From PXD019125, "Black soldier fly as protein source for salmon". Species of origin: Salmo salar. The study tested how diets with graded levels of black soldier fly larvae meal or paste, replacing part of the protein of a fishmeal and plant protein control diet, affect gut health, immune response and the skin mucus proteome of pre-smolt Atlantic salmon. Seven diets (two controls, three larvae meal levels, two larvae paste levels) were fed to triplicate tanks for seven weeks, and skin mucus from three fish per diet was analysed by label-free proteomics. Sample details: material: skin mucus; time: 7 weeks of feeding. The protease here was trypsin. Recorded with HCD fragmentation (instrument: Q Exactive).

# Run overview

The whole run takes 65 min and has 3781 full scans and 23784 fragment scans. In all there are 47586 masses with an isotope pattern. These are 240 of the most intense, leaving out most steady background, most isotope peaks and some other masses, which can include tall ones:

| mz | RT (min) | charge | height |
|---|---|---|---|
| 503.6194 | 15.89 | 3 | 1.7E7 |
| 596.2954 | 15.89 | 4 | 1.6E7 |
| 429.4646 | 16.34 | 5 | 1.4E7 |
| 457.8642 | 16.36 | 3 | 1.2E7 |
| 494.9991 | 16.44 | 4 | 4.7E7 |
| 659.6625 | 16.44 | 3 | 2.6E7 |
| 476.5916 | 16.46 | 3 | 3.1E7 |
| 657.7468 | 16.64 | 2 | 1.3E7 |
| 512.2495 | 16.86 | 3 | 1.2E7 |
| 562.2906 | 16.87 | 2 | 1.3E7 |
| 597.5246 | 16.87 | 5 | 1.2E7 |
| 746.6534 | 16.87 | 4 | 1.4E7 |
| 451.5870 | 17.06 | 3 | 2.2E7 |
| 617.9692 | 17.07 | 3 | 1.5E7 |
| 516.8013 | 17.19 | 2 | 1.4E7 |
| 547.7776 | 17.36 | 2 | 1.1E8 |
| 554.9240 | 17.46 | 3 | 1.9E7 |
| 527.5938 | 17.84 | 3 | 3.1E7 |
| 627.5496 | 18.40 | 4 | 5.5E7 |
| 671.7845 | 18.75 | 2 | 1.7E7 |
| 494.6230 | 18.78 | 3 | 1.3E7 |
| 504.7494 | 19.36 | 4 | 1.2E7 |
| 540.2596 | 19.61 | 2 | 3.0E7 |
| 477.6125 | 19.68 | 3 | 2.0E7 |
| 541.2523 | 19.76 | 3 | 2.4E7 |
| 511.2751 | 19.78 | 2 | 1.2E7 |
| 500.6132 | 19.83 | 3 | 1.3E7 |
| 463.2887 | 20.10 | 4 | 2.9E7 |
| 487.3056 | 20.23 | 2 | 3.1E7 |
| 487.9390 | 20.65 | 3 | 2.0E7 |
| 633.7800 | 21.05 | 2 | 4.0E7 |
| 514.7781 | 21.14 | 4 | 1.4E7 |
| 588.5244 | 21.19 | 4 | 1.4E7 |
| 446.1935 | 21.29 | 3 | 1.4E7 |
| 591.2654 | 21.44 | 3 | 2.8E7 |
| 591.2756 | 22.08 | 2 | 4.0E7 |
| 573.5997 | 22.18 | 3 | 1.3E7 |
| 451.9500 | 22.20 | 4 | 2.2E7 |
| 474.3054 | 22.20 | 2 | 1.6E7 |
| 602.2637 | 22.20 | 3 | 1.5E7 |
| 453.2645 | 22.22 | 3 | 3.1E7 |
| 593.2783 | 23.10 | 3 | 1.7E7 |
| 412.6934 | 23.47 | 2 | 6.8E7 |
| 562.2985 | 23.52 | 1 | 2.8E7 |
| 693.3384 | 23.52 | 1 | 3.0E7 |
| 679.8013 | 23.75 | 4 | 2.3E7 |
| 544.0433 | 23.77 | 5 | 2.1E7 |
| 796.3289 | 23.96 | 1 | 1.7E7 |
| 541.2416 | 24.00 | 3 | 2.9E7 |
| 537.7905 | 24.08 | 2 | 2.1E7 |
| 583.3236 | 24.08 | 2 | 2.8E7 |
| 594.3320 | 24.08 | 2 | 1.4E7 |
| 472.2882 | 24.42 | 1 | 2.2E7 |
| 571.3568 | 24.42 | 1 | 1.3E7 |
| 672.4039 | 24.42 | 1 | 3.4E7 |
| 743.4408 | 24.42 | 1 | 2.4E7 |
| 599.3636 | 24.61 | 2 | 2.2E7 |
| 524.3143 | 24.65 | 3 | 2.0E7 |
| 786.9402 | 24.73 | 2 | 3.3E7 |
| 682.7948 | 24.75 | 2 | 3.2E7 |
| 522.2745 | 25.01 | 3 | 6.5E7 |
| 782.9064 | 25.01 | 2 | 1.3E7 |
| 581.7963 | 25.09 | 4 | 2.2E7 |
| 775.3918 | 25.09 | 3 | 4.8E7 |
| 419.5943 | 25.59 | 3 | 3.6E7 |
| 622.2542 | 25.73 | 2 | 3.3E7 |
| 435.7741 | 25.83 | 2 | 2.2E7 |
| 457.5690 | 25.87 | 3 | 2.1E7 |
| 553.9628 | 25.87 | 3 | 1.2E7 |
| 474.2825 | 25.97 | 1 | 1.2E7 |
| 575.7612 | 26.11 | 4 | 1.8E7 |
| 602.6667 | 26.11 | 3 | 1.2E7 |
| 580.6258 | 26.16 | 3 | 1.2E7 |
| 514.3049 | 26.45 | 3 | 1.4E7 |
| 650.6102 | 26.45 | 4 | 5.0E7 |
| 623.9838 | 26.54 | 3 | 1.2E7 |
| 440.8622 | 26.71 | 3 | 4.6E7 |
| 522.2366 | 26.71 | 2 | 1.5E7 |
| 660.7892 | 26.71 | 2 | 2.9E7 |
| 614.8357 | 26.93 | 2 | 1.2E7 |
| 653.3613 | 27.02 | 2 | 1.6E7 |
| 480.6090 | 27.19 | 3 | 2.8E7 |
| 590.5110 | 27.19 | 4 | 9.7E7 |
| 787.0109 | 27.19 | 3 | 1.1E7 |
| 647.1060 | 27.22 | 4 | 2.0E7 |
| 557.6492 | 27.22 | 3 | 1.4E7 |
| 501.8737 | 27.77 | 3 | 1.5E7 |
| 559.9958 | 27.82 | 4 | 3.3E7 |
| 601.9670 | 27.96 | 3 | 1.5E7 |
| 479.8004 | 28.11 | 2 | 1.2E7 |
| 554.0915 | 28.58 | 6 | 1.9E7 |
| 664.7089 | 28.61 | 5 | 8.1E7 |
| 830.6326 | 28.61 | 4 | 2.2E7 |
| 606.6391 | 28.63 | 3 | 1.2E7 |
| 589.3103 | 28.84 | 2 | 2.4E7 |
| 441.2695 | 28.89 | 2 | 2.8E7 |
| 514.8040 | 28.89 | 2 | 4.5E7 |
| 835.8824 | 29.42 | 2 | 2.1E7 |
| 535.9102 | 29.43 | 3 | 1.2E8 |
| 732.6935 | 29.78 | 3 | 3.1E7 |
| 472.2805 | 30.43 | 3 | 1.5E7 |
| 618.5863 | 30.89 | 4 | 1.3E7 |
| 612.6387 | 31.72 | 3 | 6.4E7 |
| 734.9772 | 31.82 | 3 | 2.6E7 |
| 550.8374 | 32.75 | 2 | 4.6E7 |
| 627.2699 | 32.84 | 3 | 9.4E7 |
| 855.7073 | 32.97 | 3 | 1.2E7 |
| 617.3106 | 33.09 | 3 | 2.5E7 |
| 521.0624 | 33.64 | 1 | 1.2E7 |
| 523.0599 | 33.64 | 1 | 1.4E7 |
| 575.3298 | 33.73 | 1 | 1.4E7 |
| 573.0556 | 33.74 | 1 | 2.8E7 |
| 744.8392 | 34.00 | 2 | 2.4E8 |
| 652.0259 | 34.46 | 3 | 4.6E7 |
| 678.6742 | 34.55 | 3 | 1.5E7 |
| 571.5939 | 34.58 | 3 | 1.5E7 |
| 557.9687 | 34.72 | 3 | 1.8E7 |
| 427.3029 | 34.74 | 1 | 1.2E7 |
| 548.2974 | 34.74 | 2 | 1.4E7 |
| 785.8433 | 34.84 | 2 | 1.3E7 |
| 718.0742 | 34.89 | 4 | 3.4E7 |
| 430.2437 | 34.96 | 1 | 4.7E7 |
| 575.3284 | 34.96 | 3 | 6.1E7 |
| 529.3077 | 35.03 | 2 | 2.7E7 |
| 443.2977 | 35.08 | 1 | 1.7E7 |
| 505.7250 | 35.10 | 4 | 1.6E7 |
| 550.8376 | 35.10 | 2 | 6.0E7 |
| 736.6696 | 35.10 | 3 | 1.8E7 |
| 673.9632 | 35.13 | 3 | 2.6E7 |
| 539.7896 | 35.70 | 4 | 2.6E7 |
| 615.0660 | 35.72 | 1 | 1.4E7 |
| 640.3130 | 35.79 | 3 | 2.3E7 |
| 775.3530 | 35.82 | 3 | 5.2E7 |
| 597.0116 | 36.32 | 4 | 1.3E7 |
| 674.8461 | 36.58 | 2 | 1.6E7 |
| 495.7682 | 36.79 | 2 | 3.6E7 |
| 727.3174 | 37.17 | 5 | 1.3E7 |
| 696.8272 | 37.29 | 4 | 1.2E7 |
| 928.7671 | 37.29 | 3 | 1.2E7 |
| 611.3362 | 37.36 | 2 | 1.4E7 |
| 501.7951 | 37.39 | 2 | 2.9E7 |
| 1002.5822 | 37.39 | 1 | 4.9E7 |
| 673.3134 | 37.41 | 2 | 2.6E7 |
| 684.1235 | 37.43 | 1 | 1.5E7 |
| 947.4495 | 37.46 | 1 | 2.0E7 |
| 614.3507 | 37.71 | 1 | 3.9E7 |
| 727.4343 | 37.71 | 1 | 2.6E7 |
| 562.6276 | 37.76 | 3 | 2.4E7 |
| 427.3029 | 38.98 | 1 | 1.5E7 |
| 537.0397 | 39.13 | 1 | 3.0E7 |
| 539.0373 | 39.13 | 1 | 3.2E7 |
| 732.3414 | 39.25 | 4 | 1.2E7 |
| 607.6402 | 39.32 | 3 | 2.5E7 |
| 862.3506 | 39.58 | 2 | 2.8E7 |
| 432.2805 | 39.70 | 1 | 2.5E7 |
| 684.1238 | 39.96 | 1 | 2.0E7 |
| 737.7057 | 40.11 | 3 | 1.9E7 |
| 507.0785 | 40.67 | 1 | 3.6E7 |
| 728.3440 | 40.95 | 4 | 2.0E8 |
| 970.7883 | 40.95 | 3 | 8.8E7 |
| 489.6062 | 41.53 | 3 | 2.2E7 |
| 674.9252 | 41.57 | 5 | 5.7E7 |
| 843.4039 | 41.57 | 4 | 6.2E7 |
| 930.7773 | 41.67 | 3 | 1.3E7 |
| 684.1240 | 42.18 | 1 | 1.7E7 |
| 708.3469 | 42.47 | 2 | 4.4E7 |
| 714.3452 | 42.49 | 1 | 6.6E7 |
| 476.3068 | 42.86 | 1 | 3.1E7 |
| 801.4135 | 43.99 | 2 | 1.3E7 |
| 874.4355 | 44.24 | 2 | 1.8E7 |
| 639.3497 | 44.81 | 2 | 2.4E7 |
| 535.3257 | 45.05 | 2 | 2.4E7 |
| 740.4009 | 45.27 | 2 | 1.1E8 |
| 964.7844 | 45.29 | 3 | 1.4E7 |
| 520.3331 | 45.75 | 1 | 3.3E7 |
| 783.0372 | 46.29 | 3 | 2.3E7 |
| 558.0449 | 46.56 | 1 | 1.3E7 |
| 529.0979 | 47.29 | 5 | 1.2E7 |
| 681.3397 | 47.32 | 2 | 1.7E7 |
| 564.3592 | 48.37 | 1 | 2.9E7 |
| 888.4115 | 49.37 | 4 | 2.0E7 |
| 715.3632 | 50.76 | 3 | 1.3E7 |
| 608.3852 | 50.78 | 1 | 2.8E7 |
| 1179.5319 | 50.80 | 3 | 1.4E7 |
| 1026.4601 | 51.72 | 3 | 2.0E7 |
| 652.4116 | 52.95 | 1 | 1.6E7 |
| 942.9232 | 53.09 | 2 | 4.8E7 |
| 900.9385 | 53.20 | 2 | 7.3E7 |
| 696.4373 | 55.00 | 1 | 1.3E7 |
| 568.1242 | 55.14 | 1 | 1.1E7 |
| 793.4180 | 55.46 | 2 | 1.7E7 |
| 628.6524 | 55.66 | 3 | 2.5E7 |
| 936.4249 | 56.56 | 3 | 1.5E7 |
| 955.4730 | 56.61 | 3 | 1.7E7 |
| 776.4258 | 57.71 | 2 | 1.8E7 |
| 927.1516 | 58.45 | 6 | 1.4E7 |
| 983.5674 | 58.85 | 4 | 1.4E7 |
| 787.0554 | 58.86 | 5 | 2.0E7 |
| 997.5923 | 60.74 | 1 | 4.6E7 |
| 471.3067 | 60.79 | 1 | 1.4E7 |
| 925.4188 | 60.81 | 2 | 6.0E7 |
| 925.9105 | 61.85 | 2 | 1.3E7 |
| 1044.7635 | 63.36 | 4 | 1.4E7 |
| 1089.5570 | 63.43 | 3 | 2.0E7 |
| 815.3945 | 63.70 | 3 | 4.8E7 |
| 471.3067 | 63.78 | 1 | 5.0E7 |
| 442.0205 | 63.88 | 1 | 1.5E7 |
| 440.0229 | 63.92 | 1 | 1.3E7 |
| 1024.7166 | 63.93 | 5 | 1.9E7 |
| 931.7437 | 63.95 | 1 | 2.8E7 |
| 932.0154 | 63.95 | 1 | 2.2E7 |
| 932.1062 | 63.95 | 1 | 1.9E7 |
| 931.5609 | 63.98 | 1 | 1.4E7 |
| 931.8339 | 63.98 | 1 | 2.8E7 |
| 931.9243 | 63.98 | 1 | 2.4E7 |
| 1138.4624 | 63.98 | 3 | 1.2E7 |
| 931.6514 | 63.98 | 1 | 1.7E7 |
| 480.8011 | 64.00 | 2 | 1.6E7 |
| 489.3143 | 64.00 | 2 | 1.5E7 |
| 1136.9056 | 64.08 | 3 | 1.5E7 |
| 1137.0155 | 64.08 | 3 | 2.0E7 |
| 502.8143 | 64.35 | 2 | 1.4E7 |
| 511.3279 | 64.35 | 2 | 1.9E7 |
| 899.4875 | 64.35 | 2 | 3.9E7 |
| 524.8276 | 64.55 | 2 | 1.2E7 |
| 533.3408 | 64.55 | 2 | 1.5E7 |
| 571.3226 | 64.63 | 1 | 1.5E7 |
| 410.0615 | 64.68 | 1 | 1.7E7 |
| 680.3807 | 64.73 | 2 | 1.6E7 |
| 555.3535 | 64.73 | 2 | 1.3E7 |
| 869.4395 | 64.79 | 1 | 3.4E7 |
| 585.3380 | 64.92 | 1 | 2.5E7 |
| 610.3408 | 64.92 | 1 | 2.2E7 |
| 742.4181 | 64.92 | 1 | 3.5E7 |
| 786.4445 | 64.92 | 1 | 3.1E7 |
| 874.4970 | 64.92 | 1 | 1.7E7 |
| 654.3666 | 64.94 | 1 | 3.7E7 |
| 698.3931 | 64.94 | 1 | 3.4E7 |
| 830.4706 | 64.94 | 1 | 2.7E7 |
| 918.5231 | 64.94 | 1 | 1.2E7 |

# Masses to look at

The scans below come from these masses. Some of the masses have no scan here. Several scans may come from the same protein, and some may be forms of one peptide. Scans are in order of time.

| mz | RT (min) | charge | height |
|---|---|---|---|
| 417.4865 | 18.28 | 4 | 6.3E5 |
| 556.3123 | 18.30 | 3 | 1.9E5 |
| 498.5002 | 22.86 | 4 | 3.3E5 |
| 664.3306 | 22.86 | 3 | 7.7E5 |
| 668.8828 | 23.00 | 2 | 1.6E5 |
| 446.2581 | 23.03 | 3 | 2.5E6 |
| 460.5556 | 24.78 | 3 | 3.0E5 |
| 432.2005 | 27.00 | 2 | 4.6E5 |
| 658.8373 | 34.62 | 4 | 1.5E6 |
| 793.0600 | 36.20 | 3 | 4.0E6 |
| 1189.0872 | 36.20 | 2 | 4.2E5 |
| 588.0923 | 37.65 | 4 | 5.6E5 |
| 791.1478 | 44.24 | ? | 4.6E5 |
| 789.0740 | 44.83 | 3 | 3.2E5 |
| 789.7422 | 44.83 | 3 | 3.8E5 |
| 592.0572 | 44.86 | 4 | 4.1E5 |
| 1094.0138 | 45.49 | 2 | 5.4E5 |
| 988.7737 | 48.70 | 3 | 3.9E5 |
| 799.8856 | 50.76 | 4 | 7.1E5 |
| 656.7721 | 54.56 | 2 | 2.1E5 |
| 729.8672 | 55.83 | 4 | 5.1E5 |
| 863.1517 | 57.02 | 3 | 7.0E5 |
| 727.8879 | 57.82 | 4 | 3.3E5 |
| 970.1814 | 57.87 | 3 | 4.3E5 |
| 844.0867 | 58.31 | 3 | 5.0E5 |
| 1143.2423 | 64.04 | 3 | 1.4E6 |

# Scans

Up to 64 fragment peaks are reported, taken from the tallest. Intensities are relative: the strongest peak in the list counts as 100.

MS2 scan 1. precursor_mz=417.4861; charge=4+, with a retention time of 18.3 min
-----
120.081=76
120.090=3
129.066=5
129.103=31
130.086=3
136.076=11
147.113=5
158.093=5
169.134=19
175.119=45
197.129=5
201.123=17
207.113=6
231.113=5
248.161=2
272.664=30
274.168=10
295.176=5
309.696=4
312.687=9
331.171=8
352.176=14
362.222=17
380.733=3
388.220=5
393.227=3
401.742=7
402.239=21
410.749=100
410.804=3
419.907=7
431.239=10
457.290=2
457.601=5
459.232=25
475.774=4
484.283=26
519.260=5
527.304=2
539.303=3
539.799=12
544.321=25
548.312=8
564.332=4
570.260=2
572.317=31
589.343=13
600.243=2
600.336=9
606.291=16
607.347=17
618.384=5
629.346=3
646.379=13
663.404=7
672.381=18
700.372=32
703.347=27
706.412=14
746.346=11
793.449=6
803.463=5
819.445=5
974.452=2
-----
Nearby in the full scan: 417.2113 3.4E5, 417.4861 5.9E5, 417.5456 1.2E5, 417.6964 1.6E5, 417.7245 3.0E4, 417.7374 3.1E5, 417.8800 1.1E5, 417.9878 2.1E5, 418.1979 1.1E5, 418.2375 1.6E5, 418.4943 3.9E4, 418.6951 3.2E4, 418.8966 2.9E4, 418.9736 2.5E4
Peaks accounted for: y1+ at 175.119; y5++ at 312.687; y6++ at 362.222; y7++ at 410.749; y7+++ at 274.168; y8++ at 484.283; y9++ at 548.312; y14+++ at 527.304; b3+ at 331.171; b5+ at 459.232; b6+ at 572.317; b7+ at 700.372; y1-NH3+ at 158.093; y5-NH3+ at 607.347; y6-NH3+ at 706.412; y7-NH3+ at 803.463; y7-NH3++ at 402.239; y8-NH3++ at 475.774; y9-NH3++ at 539.799; a5+ at 431.239; a6+ at 544.321; a7+ at 672.381; internal-AG at 129.066; internal-PV-CO at 169.134; internal-PV at 197.129; internal-PVGRVH at 646.379; imm(F) at 120.081
Possible identities: {"SSRAGLQFPVGRVHR": "99%"}
Source protein: Histone H2A (H2AX, B5X5B2)

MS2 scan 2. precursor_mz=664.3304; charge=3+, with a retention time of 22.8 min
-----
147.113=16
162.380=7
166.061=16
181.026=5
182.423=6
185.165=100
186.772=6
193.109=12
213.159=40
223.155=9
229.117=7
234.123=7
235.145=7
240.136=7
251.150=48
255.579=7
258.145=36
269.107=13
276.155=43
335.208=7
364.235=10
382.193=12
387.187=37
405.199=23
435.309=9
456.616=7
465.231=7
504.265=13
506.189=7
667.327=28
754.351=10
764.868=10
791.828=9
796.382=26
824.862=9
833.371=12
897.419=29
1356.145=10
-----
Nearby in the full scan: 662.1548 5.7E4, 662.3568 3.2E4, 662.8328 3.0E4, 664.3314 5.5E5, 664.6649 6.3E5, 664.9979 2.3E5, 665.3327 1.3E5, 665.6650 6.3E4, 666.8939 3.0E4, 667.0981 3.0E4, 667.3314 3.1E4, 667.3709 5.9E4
Peaks accounted for: y1+ at 147.113; y2+ at 276.155; y3+ at 405.199; y4+ at 504.265; y5+ at 667.327; y6+ at 796.382; y7+ at 897.419; y13++ at 833.371; b2+ at 213.159; y2-H2O+ at 258.145; y3-H2O+ at 387.187; y13-NH3++ at 824.862; a2+ at 185.165; internal-LH-CO at 223.155; internal-VE at 229.117; internal-LH at 251.150; internal-HM at 269.107; internal-ILH at 364.235; internal-LHM at 382.193
Possible identities: {"VILHMKEDQTEYVEEK": "99%"}
Source protein: Heat shock protein 90-beta 1 (hsp90 beta, Q9W6K6)

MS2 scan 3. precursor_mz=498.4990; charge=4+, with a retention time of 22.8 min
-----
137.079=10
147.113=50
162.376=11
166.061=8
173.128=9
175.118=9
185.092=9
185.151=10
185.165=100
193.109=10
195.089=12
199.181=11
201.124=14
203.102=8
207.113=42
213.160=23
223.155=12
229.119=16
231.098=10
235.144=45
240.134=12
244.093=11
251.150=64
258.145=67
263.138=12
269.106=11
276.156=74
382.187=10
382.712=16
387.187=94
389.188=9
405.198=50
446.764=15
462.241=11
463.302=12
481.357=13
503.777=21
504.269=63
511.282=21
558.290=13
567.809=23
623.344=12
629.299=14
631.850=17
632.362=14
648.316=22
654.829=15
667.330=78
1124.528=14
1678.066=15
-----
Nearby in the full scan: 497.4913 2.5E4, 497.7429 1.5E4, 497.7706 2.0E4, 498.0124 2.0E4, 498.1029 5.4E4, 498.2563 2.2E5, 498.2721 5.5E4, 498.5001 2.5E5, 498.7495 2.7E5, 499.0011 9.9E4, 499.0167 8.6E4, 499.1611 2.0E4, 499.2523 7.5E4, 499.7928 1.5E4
Same neutral mass as scan 2, in a different charge state and at about the same time. Shared peaks include scan 2's b2+, y1+, y2+, y3+, y4+ and y5+.
Peaks accounted for: y1+ at 147.113; y2+ at 276.156; y3+ at 405.198; y3++ at 203.102; y4+ at 504.269; y5+ at 667.330; b2+ at 213.160; b4+ at 463.302; y2-H2O+ at 258.145; y3-H2O+ at 387.187; a2+ at 185.165; internal-VE-CO at 201.124; internal-LH-CO at 223.155; internal-VE at 229.119; internal-TE at 231.098; internal-YV-CO at 235.144; internal-DQ at 244.093; internal-LH at 251.150; internal-YV at 263.138; internal-HM at 269.106; internal-MKE at 389.188
Possible identities: {"VILHMKEDQTEYVEEK": "90%"}
Source protein: Heat shock protein 90-beta 1 (hsp90 beta, Q9W6K6)

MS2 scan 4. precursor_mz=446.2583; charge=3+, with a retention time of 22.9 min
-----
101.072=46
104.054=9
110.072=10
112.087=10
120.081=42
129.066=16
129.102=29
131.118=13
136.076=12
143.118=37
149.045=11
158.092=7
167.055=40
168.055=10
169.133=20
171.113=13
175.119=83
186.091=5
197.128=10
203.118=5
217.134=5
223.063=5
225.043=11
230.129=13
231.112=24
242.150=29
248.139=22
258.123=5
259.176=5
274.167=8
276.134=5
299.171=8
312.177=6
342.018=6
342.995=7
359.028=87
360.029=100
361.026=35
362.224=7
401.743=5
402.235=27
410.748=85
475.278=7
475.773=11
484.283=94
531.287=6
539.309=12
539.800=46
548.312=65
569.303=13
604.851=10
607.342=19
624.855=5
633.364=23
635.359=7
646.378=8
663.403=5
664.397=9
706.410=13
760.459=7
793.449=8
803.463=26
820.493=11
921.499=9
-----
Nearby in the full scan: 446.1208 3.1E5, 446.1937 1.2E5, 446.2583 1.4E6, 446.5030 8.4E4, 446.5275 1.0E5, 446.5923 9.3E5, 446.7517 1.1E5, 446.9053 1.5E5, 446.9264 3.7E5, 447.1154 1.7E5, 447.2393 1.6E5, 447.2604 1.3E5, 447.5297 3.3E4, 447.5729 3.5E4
Against scan 1, this peptide measures about 330.16 Da lighter. The peaks in common include that scan's y1+, y6++, y7++, y8++ and y9++. Shifted by that mass: that scan's b5+ to 129.066 (b2+ here), b6+ to 242.150 (b3+ here).
Peaks accounted for: y1+ at 175.119; y2+ at 312.177; y6++ at 362.224; y7+ at 820.493; y7++ at 410.748; y8++ at 484.283; y9++ at 548.312; y10++ at 604.851; y11++ at 633.364; b2+ at 129.066; b3+ at 242.150; y1-NH3+ at 158.092; y5-NH3+ at 607.342; y6-NH3+ at 706.410; y7-NH3+ at 803.463; y7-NH3++ at 402.235; y8-NH3++ at 475.773; y9-NH3++ at 539.800; y11-NH3++ at 624.855; a2+ at 101.072; internal-GL-CO at 143.118; internal-PV-CO at 169.133; internal-GL at 171.113; internal-PV at 197.128; internal-QF-CO at 248.139; internal-QF at 276.134; internal-GLQ at 299.171; internal-PVGRVH at 646.378; imm(H) at 110.072; imm(R-NH3) at 112.087; imm(F) at 120.081
Possible identities: {"AGLQFPVGRVHR": "99%"}
Source protein: Histone H2A (H2AX, B5X5B2)

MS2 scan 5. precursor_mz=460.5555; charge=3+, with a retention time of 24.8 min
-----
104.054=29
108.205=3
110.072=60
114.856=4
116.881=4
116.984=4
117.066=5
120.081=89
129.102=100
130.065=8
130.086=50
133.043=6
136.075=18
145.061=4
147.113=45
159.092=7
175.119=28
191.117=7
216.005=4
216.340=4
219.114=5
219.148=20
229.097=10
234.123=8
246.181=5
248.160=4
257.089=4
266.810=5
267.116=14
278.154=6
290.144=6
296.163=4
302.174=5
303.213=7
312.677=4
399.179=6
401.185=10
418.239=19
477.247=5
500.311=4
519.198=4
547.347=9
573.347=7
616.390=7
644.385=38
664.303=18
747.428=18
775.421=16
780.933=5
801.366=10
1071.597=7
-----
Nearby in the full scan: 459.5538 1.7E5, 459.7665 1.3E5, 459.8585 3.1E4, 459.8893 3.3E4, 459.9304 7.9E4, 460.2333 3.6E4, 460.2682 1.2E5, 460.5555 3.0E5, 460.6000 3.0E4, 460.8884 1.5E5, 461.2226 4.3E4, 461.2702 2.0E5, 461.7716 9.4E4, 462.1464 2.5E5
Peaks accounted for: y1+ at 147.113; y2+ at 303.213; y3+ at 418.239; y5+ at 664.303; y6+ at 801.366; y6++ at 401.185; y1-H2O+ at 129.102; y1-NH3+ at 130.086; a2+ at 234.123; internal-FA-CO at 191.117; internal-FA at 219.114; imm(M) at 104.054; imm(H) at 110.072; imm(F) at 120.081
Possible identities: {"NFAFVHMDDRK": "95%"}
Source protein: RNA-binding protein 4B (LOC106577685, B5DG79)

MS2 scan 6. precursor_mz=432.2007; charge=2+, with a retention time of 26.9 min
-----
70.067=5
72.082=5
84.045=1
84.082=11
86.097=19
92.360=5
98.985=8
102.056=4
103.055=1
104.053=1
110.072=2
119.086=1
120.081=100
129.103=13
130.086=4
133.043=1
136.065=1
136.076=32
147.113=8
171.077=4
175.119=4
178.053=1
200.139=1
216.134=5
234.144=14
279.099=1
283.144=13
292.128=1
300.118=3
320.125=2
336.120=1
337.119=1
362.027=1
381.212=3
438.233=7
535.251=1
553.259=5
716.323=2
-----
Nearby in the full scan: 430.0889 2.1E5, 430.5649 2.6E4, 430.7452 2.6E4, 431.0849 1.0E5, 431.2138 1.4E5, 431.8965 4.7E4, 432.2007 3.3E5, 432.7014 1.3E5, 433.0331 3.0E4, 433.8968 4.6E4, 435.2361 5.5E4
Peaks accounted for: y1+ at 147.113; y2+ at 234.144; y3+ at 381.212; y4+ at 438.233; y5+ at 553.259; y6+ at 716.323; y1-H2O+ at 129.103; y1-NH3+ at 130.086; y2-H2O+ at 216.134; y5-H2O+ at 535.251; a2+ at 283.144; internal-YD at 279.099; internal-GFS at 292.128; internal-DGF at 320.125; internal-YDG at 336.120; imm(K-NH3) at 84.082; imm(F) at 120.081; imm(Y) at 136.076
Possible identities: {"FYDGFSK": "99%"}
Source protein: Heat shock protein 90-beta 1 (hsp90 beta, Q9W6K6)

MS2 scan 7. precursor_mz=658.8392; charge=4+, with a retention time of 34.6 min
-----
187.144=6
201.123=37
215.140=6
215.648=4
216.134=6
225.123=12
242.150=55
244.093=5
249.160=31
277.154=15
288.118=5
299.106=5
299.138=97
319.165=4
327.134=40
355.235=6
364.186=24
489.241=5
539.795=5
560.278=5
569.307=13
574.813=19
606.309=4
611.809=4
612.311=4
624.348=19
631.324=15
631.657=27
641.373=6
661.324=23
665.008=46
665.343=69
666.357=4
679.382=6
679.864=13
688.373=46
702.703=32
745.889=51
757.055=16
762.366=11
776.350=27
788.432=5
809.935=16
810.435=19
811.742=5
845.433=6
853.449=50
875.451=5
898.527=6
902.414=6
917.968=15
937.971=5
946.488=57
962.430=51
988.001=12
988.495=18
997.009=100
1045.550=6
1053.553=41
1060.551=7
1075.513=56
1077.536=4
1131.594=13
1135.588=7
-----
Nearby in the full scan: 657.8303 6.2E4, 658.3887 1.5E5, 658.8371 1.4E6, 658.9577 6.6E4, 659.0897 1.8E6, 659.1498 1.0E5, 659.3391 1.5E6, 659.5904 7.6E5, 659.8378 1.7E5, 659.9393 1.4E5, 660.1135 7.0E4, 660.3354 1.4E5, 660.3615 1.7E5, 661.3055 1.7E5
Peaks accounted for: y3++ at 215.648; y10++ at 574.813; y11++ at 624.348; y12++ at 688.373; y13++ at 745.889; y14++ at 809.935; y15++ at 853.449; y15+++ at 569.307; y16++ at 917.968; y16+++ at 612.311; y17++ at 946.488; y17+++ at 631.324; y18++ at 997.009; y18+++ at 665.008; y19++ at 1053.553; y19+++ at 702.703; y20+++ at 757.055; b2+ at 201.123; b3+ at 364.186; y5-NH3+ at 641.373; y6-NH3+ at 788.432; y9-NH3+ at 1060.551; y10-NH3+ at 1131.594; y12-H2O++ at 679.382; y12-NH3++ at 679.864; y17-NH3++ at 937.971; y18-H2O++ at 988.001; y18-NH3++ at 988.495; internal-IT-CO at 187.144; internal-IT at 215.140; internal-SK at 216.134; internal-DQ at 244.093; internal-IY-CO at 249.160; internal-IY at 277.154; internal-TGE at 288.118; internal-YY-CO at 299.138; internal-YY at 327.134; y17+++ isotope at 631.657; y18+++ isotope at 665.343; y14++ isotope at 810.435
Possible identities: {"SIYYITGESKDQVANSAFVERVR": "99%"}
Source protein: Heat shock protein 90-beta 1 (hsp90 beta, Q9W6K6)

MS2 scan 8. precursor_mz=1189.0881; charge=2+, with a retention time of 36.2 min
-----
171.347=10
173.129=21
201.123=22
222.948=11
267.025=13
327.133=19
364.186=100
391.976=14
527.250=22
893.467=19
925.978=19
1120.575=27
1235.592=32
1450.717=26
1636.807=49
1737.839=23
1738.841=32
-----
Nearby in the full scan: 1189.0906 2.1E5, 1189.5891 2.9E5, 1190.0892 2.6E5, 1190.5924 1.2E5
Relative to scan 7, the neutral mass is about 255.17 Da lighter. Recurring here: that scan's b2+ and b3+. Shifted by that mass, divided by the ion's charge: scan 7's y19++ to 925.978 (y17++ here).
Peaks accounted for: y10+ at 1120.575; y11+ at 1235.592; y13+ at 1450.717; y15+ at 1636.807; y16+ at 1737.839; y17++ at 925.978; b2+ at 201.123; b3+ at 364.186; b4+ at 527.250; b16-H2O+ at 1738.841; a2+ at 173.129; internal-YY at 327.133
Possible identities: {"SIYYITGESKDQVANSAFVER": "90%"}
Source protein: Heat shock protein 90-beta 1 (hsp90 beta, Q9W6K6)

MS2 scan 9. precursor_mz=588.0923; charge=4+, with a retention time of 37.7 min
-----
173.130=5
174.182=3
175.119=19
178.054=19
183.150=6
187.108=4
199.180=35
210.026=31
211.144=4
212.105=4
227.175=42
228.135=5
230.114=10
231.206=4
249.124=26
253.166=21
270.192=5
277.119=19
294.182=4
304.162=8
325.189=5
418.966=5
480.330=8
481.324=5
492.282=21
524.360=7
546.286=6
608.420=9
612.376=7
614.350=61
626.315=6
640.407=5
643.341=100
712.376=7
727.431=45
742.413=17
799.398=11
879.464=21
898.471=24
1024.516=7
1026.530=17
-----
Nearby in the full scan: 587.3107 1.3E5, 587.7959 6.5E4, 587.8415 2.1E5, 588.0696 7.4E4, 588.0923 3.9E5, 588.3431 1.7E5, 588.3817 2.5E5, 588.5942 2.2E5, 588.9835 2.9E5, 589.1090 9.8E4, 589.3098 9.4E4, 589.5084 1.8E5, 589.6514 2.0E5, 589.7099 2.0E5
Peaks accounted for: y1+ at 175.119; y2+ at 304.162; y4+ at 546.286; y5+ at 643.341; y6+ at 742.413; y7+ at 879.464; y8+ at 1026.530; b2+ at 270.192; b4+ at 480.330; b5+ at 608.420; b11++ at 612.376; y5-NH3+ at 626.315; b2-NH3+ at 253.166
Possible identities: {"IRPLKSSVITQVFHVPLEER selected as M+1": "99%"}
Source protein: Vigilin (hdlbpa, A0ABM3C9B1)

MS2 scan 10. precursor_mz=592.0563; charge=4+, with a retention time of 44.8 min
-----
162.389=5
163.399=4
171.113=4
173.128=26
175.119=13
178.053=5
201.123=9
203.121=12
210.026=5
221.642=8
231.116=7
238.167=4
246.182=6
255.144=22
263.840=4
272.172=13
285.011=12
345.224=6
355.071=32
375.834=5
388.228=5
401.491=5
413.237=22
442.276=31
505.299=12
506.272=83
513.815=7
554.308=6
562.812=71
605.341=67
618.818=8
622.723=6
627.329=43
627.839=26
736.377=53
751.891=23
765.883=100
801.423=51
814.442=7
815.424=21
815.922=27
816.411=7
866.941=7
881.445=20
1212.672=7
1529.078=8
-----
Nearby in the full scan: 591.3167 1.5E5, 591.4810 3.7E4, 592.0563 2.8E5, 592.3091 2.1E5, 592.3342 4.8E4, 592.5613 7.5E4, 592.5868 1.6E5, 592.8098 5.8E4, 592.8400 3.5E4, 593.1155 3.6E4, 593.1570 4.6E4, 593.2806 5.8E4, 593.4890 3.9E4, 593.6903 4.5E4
Peaks accounted for: y1+ at 175.119; y2+ at 272.172; y4+ at 506.272; y5+ at 605.341; y6+ at 736.377; b7++ at 413.237; b9++ at 505.299; b10++ at 562.812; b11++ at 627.329; b14++ at 765.883; b15++ at 815.424; y2-NH3+ at 255.144; b11-NH3++ at 618.818; internal-VM-CO at 203.121; internal-VM at 231.116; b15++ isotope at 815.922
Possible identities: {"RGQVLRDIADEYGGVMVSFPR": "99%"}
Source protein: Vigilin (hdlbpa, A0ABM3C9B1)

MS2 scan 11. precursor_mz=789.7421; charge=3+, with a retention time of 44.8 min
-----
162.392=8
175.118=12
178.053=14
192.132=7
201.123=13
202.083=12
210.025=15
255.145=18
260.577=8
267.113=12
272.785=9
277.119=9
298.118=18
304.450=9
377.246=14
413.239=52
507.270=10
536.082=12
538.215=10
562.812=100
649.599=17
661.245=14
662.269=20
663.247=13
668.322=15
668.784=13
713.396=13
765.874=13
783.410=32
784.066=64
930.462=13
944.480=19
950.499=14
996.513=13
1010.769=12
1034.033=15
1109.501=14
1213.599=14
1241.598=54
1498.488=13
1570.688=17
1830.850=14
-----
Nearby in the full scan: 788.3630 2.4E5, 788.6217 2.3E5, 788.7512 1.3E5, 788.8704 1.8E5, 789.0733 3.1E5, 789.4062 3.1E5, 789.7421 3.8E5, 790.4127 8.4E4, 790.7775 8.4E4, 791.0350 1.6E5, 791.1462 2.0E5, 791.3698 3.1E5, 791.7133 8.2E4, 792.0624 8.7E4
Peaks accounted for: y1+ at 175.118; y11+ at 1241.598; b7++ at 413.239; b10++ at 562.812; b14++ at 765.874; b17++ at 930.462; y2-NH3+ at 255.145; p-NH3+++ at 783.410
Possible identities: {"RGQVLRDIADEYGGVMVSFPR selected as M+2": "90%"}
Source protein: Vigilin (hdlbpa, A0ABM3C9B1)

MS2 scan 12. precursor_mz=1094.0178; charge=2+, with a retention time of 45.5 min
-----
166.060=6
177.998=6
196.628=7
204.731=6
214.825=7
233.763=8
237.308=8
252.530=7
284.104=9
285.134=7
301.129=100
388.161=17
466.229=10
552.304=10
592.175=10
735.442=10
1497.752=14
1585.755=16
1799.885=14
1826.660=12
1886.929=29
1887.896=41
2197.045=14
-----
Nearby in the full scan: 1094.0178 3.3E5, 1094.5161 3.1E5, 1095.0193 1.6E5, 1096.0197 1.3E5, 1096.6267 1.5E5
Peaks accounted for: y4+ at 552.304; y13+ at 1497.752; y16+ at 1799.885; y17+ at 1886.929; b2+ at 301.129; b3+ at 388.161
Possible identities: {"YHSSQSGDELTSLTEYLTR": "60%"}
Source protein: Heat shock protein 90-beta 1 (hsp90 beta, Q9W6K6), if the peptide is right

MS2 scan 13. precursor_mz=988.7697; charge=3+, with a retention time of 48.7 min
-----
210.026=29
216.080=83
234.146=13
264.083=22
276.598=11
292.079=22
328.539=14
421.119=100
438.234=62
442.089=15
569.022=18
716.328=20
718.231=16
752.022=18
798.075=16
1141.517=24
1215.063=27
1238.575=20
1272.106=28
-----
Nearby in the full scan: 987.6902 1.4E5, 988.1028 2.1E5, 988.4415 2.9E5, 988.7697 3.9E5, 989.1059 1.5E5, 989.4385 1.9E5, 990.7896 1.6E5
Peaks accounted for: y2+ at 234.146; y4+ at 438.234; y6+ at 716.328; y19++ at 1141.517; y20++ at 1215.063; b2+ at 292.079; b3+ at 421.119; a2+ at 264.083
Possible identities: {"C(cam)MELFGELAEDRENYNKFYDGFSK selected as M+2": "80%"}
Source protein: Heat shock protein 90-beta 1 (hsp90 beta, Q9W6K6), if the peptide is right

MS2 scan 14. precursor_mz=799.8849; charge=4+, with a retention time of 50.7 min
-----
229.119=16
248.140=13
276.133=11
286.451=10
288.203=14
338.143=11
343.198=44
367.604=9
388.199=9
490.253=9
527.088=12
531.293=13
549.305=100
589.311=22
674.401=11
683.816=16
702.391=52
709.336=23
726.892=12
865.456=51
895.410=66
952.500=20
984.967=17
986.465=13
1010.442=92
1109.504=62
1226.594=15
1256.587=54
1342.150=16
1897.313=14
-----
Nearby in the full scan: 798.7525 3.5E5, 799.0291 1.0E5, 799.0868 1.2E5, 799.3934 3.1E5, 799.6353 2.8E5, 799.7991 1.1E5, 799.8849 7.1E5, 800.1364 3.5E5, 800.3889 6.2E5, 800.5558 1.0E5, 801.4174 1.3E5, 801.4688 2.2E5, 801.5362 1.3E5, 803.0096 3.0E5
Peaks accounted for: y16++ at 984.967; y23++++ at 709.336; b5+ at 589.311; b6+ at 702.391; b7+ at 865.456; b10+ at 1226.594; a6+ at 674.401
Possible identities: {"RGFEVLYMTEPIDEYC(cam)VQQLKEFDGK selected as M+2": "60%"}
Source protein: Heat shock protein 90-beta 1 (hsp90 beta, Q9W6K6), if the peptide is right

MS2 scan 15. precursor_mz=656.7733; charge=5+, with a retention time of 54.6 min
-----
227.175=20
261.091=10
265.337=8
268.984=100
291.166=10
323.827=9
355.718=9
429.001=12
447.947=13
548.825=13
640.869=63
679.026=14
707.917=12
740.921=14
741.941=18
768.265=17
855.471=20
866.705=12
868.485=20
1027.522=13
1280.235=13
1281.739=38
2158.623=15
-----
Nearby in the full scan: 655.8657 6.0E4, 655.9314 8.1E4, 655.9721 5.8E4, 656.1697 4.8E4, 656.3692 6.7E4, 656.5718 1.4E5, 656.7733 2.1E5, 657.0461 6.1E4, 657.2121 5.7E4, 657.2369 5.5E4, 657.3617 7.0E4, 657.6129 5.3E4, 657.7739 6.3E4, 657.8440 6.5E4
Peaks accounted for: y3+ at 291.166; y8+ at 855.471; y10++ at 548.825; y12++ at 640.869; y14++ at 740.921; b2+ at 227.175
Possible identities: {"ILAIQKELANITEMEVSIPSKLHNSLIGSK selected as M+3": "60%"}
Source protein: Vigilin (hdlbpa, A0ABM3C9B1), if the peptide is right

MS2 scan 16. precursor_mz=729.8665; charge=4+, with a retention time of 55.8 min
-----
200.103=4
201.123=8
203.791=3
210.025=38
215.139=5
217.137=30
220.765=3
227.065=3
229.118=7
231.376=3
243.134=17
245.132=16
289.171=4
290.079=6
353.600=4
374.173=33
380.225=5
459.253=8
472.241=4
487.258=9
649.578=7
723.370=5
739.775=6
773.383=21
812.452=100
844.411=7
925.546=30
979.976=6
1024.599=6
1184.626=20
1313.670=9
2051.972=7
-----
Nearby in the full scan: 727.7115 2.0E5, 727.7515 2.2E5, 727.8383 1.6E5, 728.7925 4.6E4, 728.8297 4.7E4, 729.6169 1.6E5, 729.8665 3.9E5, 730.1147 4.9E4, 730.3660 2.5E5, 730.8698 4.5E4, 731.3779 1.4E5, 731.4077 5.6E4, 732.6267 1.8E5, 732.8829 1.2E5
Peaks accounted for: y3+ at 459.253; y6+ at 812.452; y7+ at 925.546; y8+ at 1024.599; y9+ at 1184.626; y10+ at 1313.670; y12++ at 773.383; y16++ at 979.976; b2+ at 245.132; b3+ at 374.173; b4+ at 487.258; b7+ at 844.411; a2+ at 217.137; internal-AQ at 200.103; internal-VT at 201.123; internal-LE-CO at 215.139; internal-DL at 229.118; internal-LE at 243.134; internal-EC(cam) at 290.079
Possible identities: {"MLEIIEDLDAQVTMEC(cam)VIPQKFHR selected as M+1": "99%"}
Source protein: Vigilin (hdlbpa, A0ABM3C9B1)

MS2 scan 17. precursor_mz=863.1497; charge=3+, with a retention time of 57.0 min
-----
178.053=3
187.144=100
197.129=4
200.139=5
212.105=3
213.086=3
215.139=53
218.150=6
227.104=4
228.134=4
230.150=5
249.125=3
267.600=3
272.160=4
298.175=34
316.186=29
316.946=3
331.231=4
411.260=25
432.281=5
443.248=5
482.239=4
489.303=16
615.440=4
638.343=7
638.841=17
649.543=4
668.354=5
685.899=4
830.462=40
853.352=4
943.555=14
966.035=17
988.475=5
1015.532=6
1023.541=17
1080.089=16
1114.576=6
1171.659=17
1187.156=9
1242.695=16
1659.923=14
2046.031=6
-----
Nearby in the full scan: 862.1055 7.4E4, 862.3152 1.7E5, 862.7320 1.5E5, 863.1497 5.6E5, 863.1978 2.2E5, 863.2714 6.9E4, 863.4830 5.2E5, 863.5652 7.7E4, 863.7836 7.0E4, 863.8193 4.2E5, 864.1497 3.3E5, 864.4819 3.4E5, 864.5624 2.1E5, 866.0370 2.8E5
Peaks accounted for: y2+ at 218.150; y3+ at 331.231; y4+ at 432.281; y5+ at 489.303; y9+ at 943.555; y11+ at 1171.659; y12+ at 1242.695; y13++ at 685.899; y19++ at 966.035; y20++ at 1023.541; y21++ at 1080.089; y23++ at 1187.156; b2+ at 215.139; b3+ at 316.186; y2-H2O+ at 200.139; b2-H2O+ at 197.129; b3-H2O+ at 298.175; b4-H2O+ at 411.260; a2+ at 187.144; internal-IN at 228.134; internal-TK at 230.150; internal-TGI at 272.160; internal-TLID at 443.248
Possible identities: {"TLTLIDTGIGMTKADLINNLGTIAK": "99%"}
Source protein: Heat shock protein 90-beta 1 (hsp90 beta, Q9W6K6)

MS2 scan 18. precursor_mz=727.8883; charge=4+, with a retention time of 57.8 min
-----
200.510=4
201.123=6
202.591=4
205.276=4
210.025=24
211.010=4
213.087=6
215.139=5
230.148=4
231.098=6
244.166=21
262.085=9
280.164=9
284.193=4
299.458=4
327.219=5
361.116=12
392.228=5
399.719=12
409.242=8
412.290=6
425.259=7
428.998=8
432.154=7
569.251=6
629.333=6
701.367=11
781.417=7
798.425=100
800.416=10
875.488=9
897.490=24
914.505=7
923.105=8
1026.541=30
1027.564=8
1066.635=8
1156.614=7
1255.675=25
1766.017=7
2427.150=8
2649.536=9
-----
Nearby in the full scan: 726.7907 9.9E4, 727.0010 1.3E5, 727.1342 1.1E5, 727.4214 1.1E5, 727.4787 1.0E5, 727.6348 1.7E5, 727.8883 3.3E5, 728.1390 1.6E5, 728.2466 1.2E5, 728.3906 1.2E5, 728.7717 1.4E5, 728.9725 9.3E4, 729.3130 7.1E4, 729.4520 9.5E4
Peaks accounted for: y3+ at 425.259; y5+ at 701.367; y6+ at 798.425; y6++ at 399.719; y7+ at 897.490; y8+ at 1026.541; b3+ at 361.116; b4+ at 432.154; b11+ at 1156.614; b12+ at 1255.675; a2+ at 262.085; internal-VT at 201.123; internal-TE-H2O at 213.087; internal-TE at 231.098; internal-KALV at 412.290
Possible identities: {"C(cam)EAAVEALKALVPVTTEVEVPFELHR selected as M+1": "90%"}
Source protein: Vigilin (hdlbpa, A0ABM3C9B1)

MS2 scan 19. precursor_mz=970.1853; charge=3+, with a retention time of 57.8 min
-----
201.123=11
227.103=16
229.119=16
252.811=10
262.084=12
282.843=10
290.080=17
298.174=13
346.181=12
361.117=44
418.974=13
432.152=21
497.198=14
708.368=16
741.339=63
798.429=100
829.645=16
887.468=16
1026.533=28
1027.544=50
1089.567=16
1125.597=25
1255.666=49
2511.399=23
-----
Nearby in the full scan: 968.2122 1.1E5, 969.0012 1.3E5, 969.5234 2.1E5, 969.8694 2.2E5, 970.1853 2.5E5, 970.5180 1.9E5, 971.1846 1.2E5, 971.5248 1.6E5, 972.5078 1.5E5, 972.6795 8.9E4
Peaks accounted for: y6+ at 798.429; y8+ at 1026.533; y9+ at 1125.597; b2+ at 290.080; b3+ at 361.117; b4+ at 432.152; b12+ at 1255.666; a2+ at 262.084; internal-VT at 201.123; internal-VE at 229.119; internal-PVT at 298.174; y8+ isotope at 1027.544
Possible identities: {"C(cam)EAAVEALKALVPVTTEVEVPFELHR selected as M+1": "90%"}
Source protein: Vigilin (hdlbpa, A0ABM3C9B1)

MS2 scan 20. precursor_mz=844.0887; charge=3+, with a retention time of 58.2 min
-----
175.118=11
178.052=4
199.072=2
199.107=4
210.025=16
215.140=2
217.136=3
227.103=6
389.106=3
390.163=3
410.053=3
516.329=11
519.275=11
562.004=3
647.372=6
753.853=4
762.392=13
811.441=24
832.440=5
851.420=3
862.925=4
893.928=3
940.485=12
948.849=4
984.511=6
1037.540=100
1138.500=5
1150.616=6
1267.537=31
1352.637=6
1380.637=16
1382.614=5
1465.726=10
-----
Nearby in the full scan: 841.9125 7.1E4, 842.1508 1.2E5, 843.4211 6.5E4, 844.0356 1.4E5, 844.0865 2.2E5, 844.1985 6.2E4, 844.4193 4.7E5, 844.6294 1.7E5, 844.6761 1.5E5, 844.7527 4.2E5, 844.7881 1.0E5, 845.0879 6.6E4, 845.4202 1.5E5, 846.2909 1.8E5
Peaks accounted for: y1+ at 175.118; y6+ at 811.441; y7+ at 940.485; y8+ at 1037.540; y8++ at 519.275; y9+ at 1150.616; b4+ at 516.329; b5+ at 647.372; b6+ at 762.392; b9+ at 1138.500; b10+ at 1267.537; b11+ at 1380.637; a11+ at 1352.637; internal-PE-CO at 199.107; internal-PE at 227.103; internal-PEY at 390.163
Possible identities: {"RVFIMDSC(cam)EELIPEYLNFVR": "99%"}
Source protein: Heat shock protein 90-beta 1 (hsp90 beta, Q9W6K6)

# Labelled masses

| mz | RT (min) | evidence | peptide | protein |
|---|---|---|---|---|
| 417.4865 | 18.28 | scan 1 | SSRAGLQFPVGRVHR | H2AX |
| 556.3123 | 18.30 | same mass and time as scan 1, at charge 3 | SSRAGLQFPVGRVHR | H2AX |
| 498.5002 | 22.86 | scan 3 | VILHMKEDQTEYVEEK | hsp90 beta |
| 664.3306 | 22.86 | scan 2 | VILHMKEDQTEYVEEK | hsp90 beta |
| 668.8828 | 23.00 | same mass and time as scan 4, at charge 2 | AGLQFPVGRVHR | H2AX |
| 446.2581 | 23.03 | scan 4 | AGLQFPVGRVHR | H2AX |
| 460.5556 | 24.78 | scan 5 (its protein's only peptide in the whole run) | NFAFVHMDDRK | RNA-binding protein 4B (B5DG79) (rests on one peptide) |
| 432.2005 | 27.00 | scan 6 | FYDGFSK | hsp90 beta |
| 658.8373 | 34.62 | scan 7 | SIYYITGESKDQVANSAFVERVR | hsp90 beta |
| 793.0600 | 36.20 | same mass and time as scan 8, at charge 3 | SIYYITGESKDQVANSAFVER | hsp90 beta |
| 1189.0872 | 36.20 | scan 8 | SIYYITGESKDQVANSAFVER | hsp90 beta |
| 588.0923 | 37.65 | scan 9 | IRPLKSSVITQVFHVPLEER selected as M+1 | hdlbpa |
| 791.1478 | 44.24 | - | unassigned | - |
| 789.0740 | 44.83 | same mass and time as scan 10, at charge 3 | RGQVLRDIADEYGGVMVSFPR | hdlbpa |
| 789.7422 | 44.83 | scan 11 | RGQVLRDIADEYGGVMVSFPR selected as M+2 | hdlbpa |
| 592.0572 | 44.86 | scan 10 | RGQVLRDIADEYGGVMVSFPR | hdlbpa |
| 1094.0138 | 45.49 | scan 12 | YHSSQSGDELTSLTEYLTR (uncertain) | hsp90 beta, if the peptide is right |
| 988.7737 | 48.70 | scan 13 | C(cam)MELFGELAEDRENYNKFYDGFSK selected as M+2 (uncertain) | hsp90 beta, if the peptide is right |
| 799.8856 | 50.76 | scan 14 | RGFEVLYMTEPIDEYC(cam)VQQLKEFDGK selected as M+2 (uncertain) | hsp90 beta, if the peptide is right |
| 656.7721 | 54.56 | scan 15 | ILAIQKELANITEMEVSIPSKLHNSLIGSK selected as M+3 (uncertain) | hdlbpa, if the peptide is right |
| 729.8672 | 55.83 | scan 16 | MLEIIEDLDAQVTMEC(cam)VIPQKFHR selected as M+1 | hdlbpa |
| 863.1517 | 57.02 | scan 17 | TLTLIDTGIGMTKADLINNLGTIAK | hsp90 beta |
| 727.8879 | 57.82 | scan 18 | C(cam)EAAVEALKALVPVTTEVEVPFELHR selected as M+1 | hdlbpa |
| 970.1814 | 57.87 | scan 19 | C(cam)EAAVEALKALVPVTTEVEVPFELHR selected as M+1 | hdlbpa |
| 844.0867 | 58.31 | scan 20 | RVFIMDSC(cam)EELIPEYLNFVR | hsp90 beta |
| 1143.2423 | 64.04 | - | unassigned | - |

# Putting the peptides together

- Scans 1 and 4: 2 peptides of Histone H2A (H2AX, B5X5B2). These scans cover residues 19-33 of its 142 residues.
- Scans 2, 3, 6, 7, 8, 17 and 20: 6 peptides of Heat shock protein 90-beta 1 (hsp90 beta, Q9W6K6). These scans cover residues 82-106, 180-195, 356-375, 426-432 and 479-501 of its 722 residues. Scans 12, 13 and 14 may belong here too.
- Scans 9, 10, 11, 16, 18 and 19: 4 peptides of Vigilin (hdlbpa, A0ABM3C9B1). These scans cover residues 66-85, 817-837, 861-884 and 966-991 of its 1286 residues. Scan 15 may belong here too.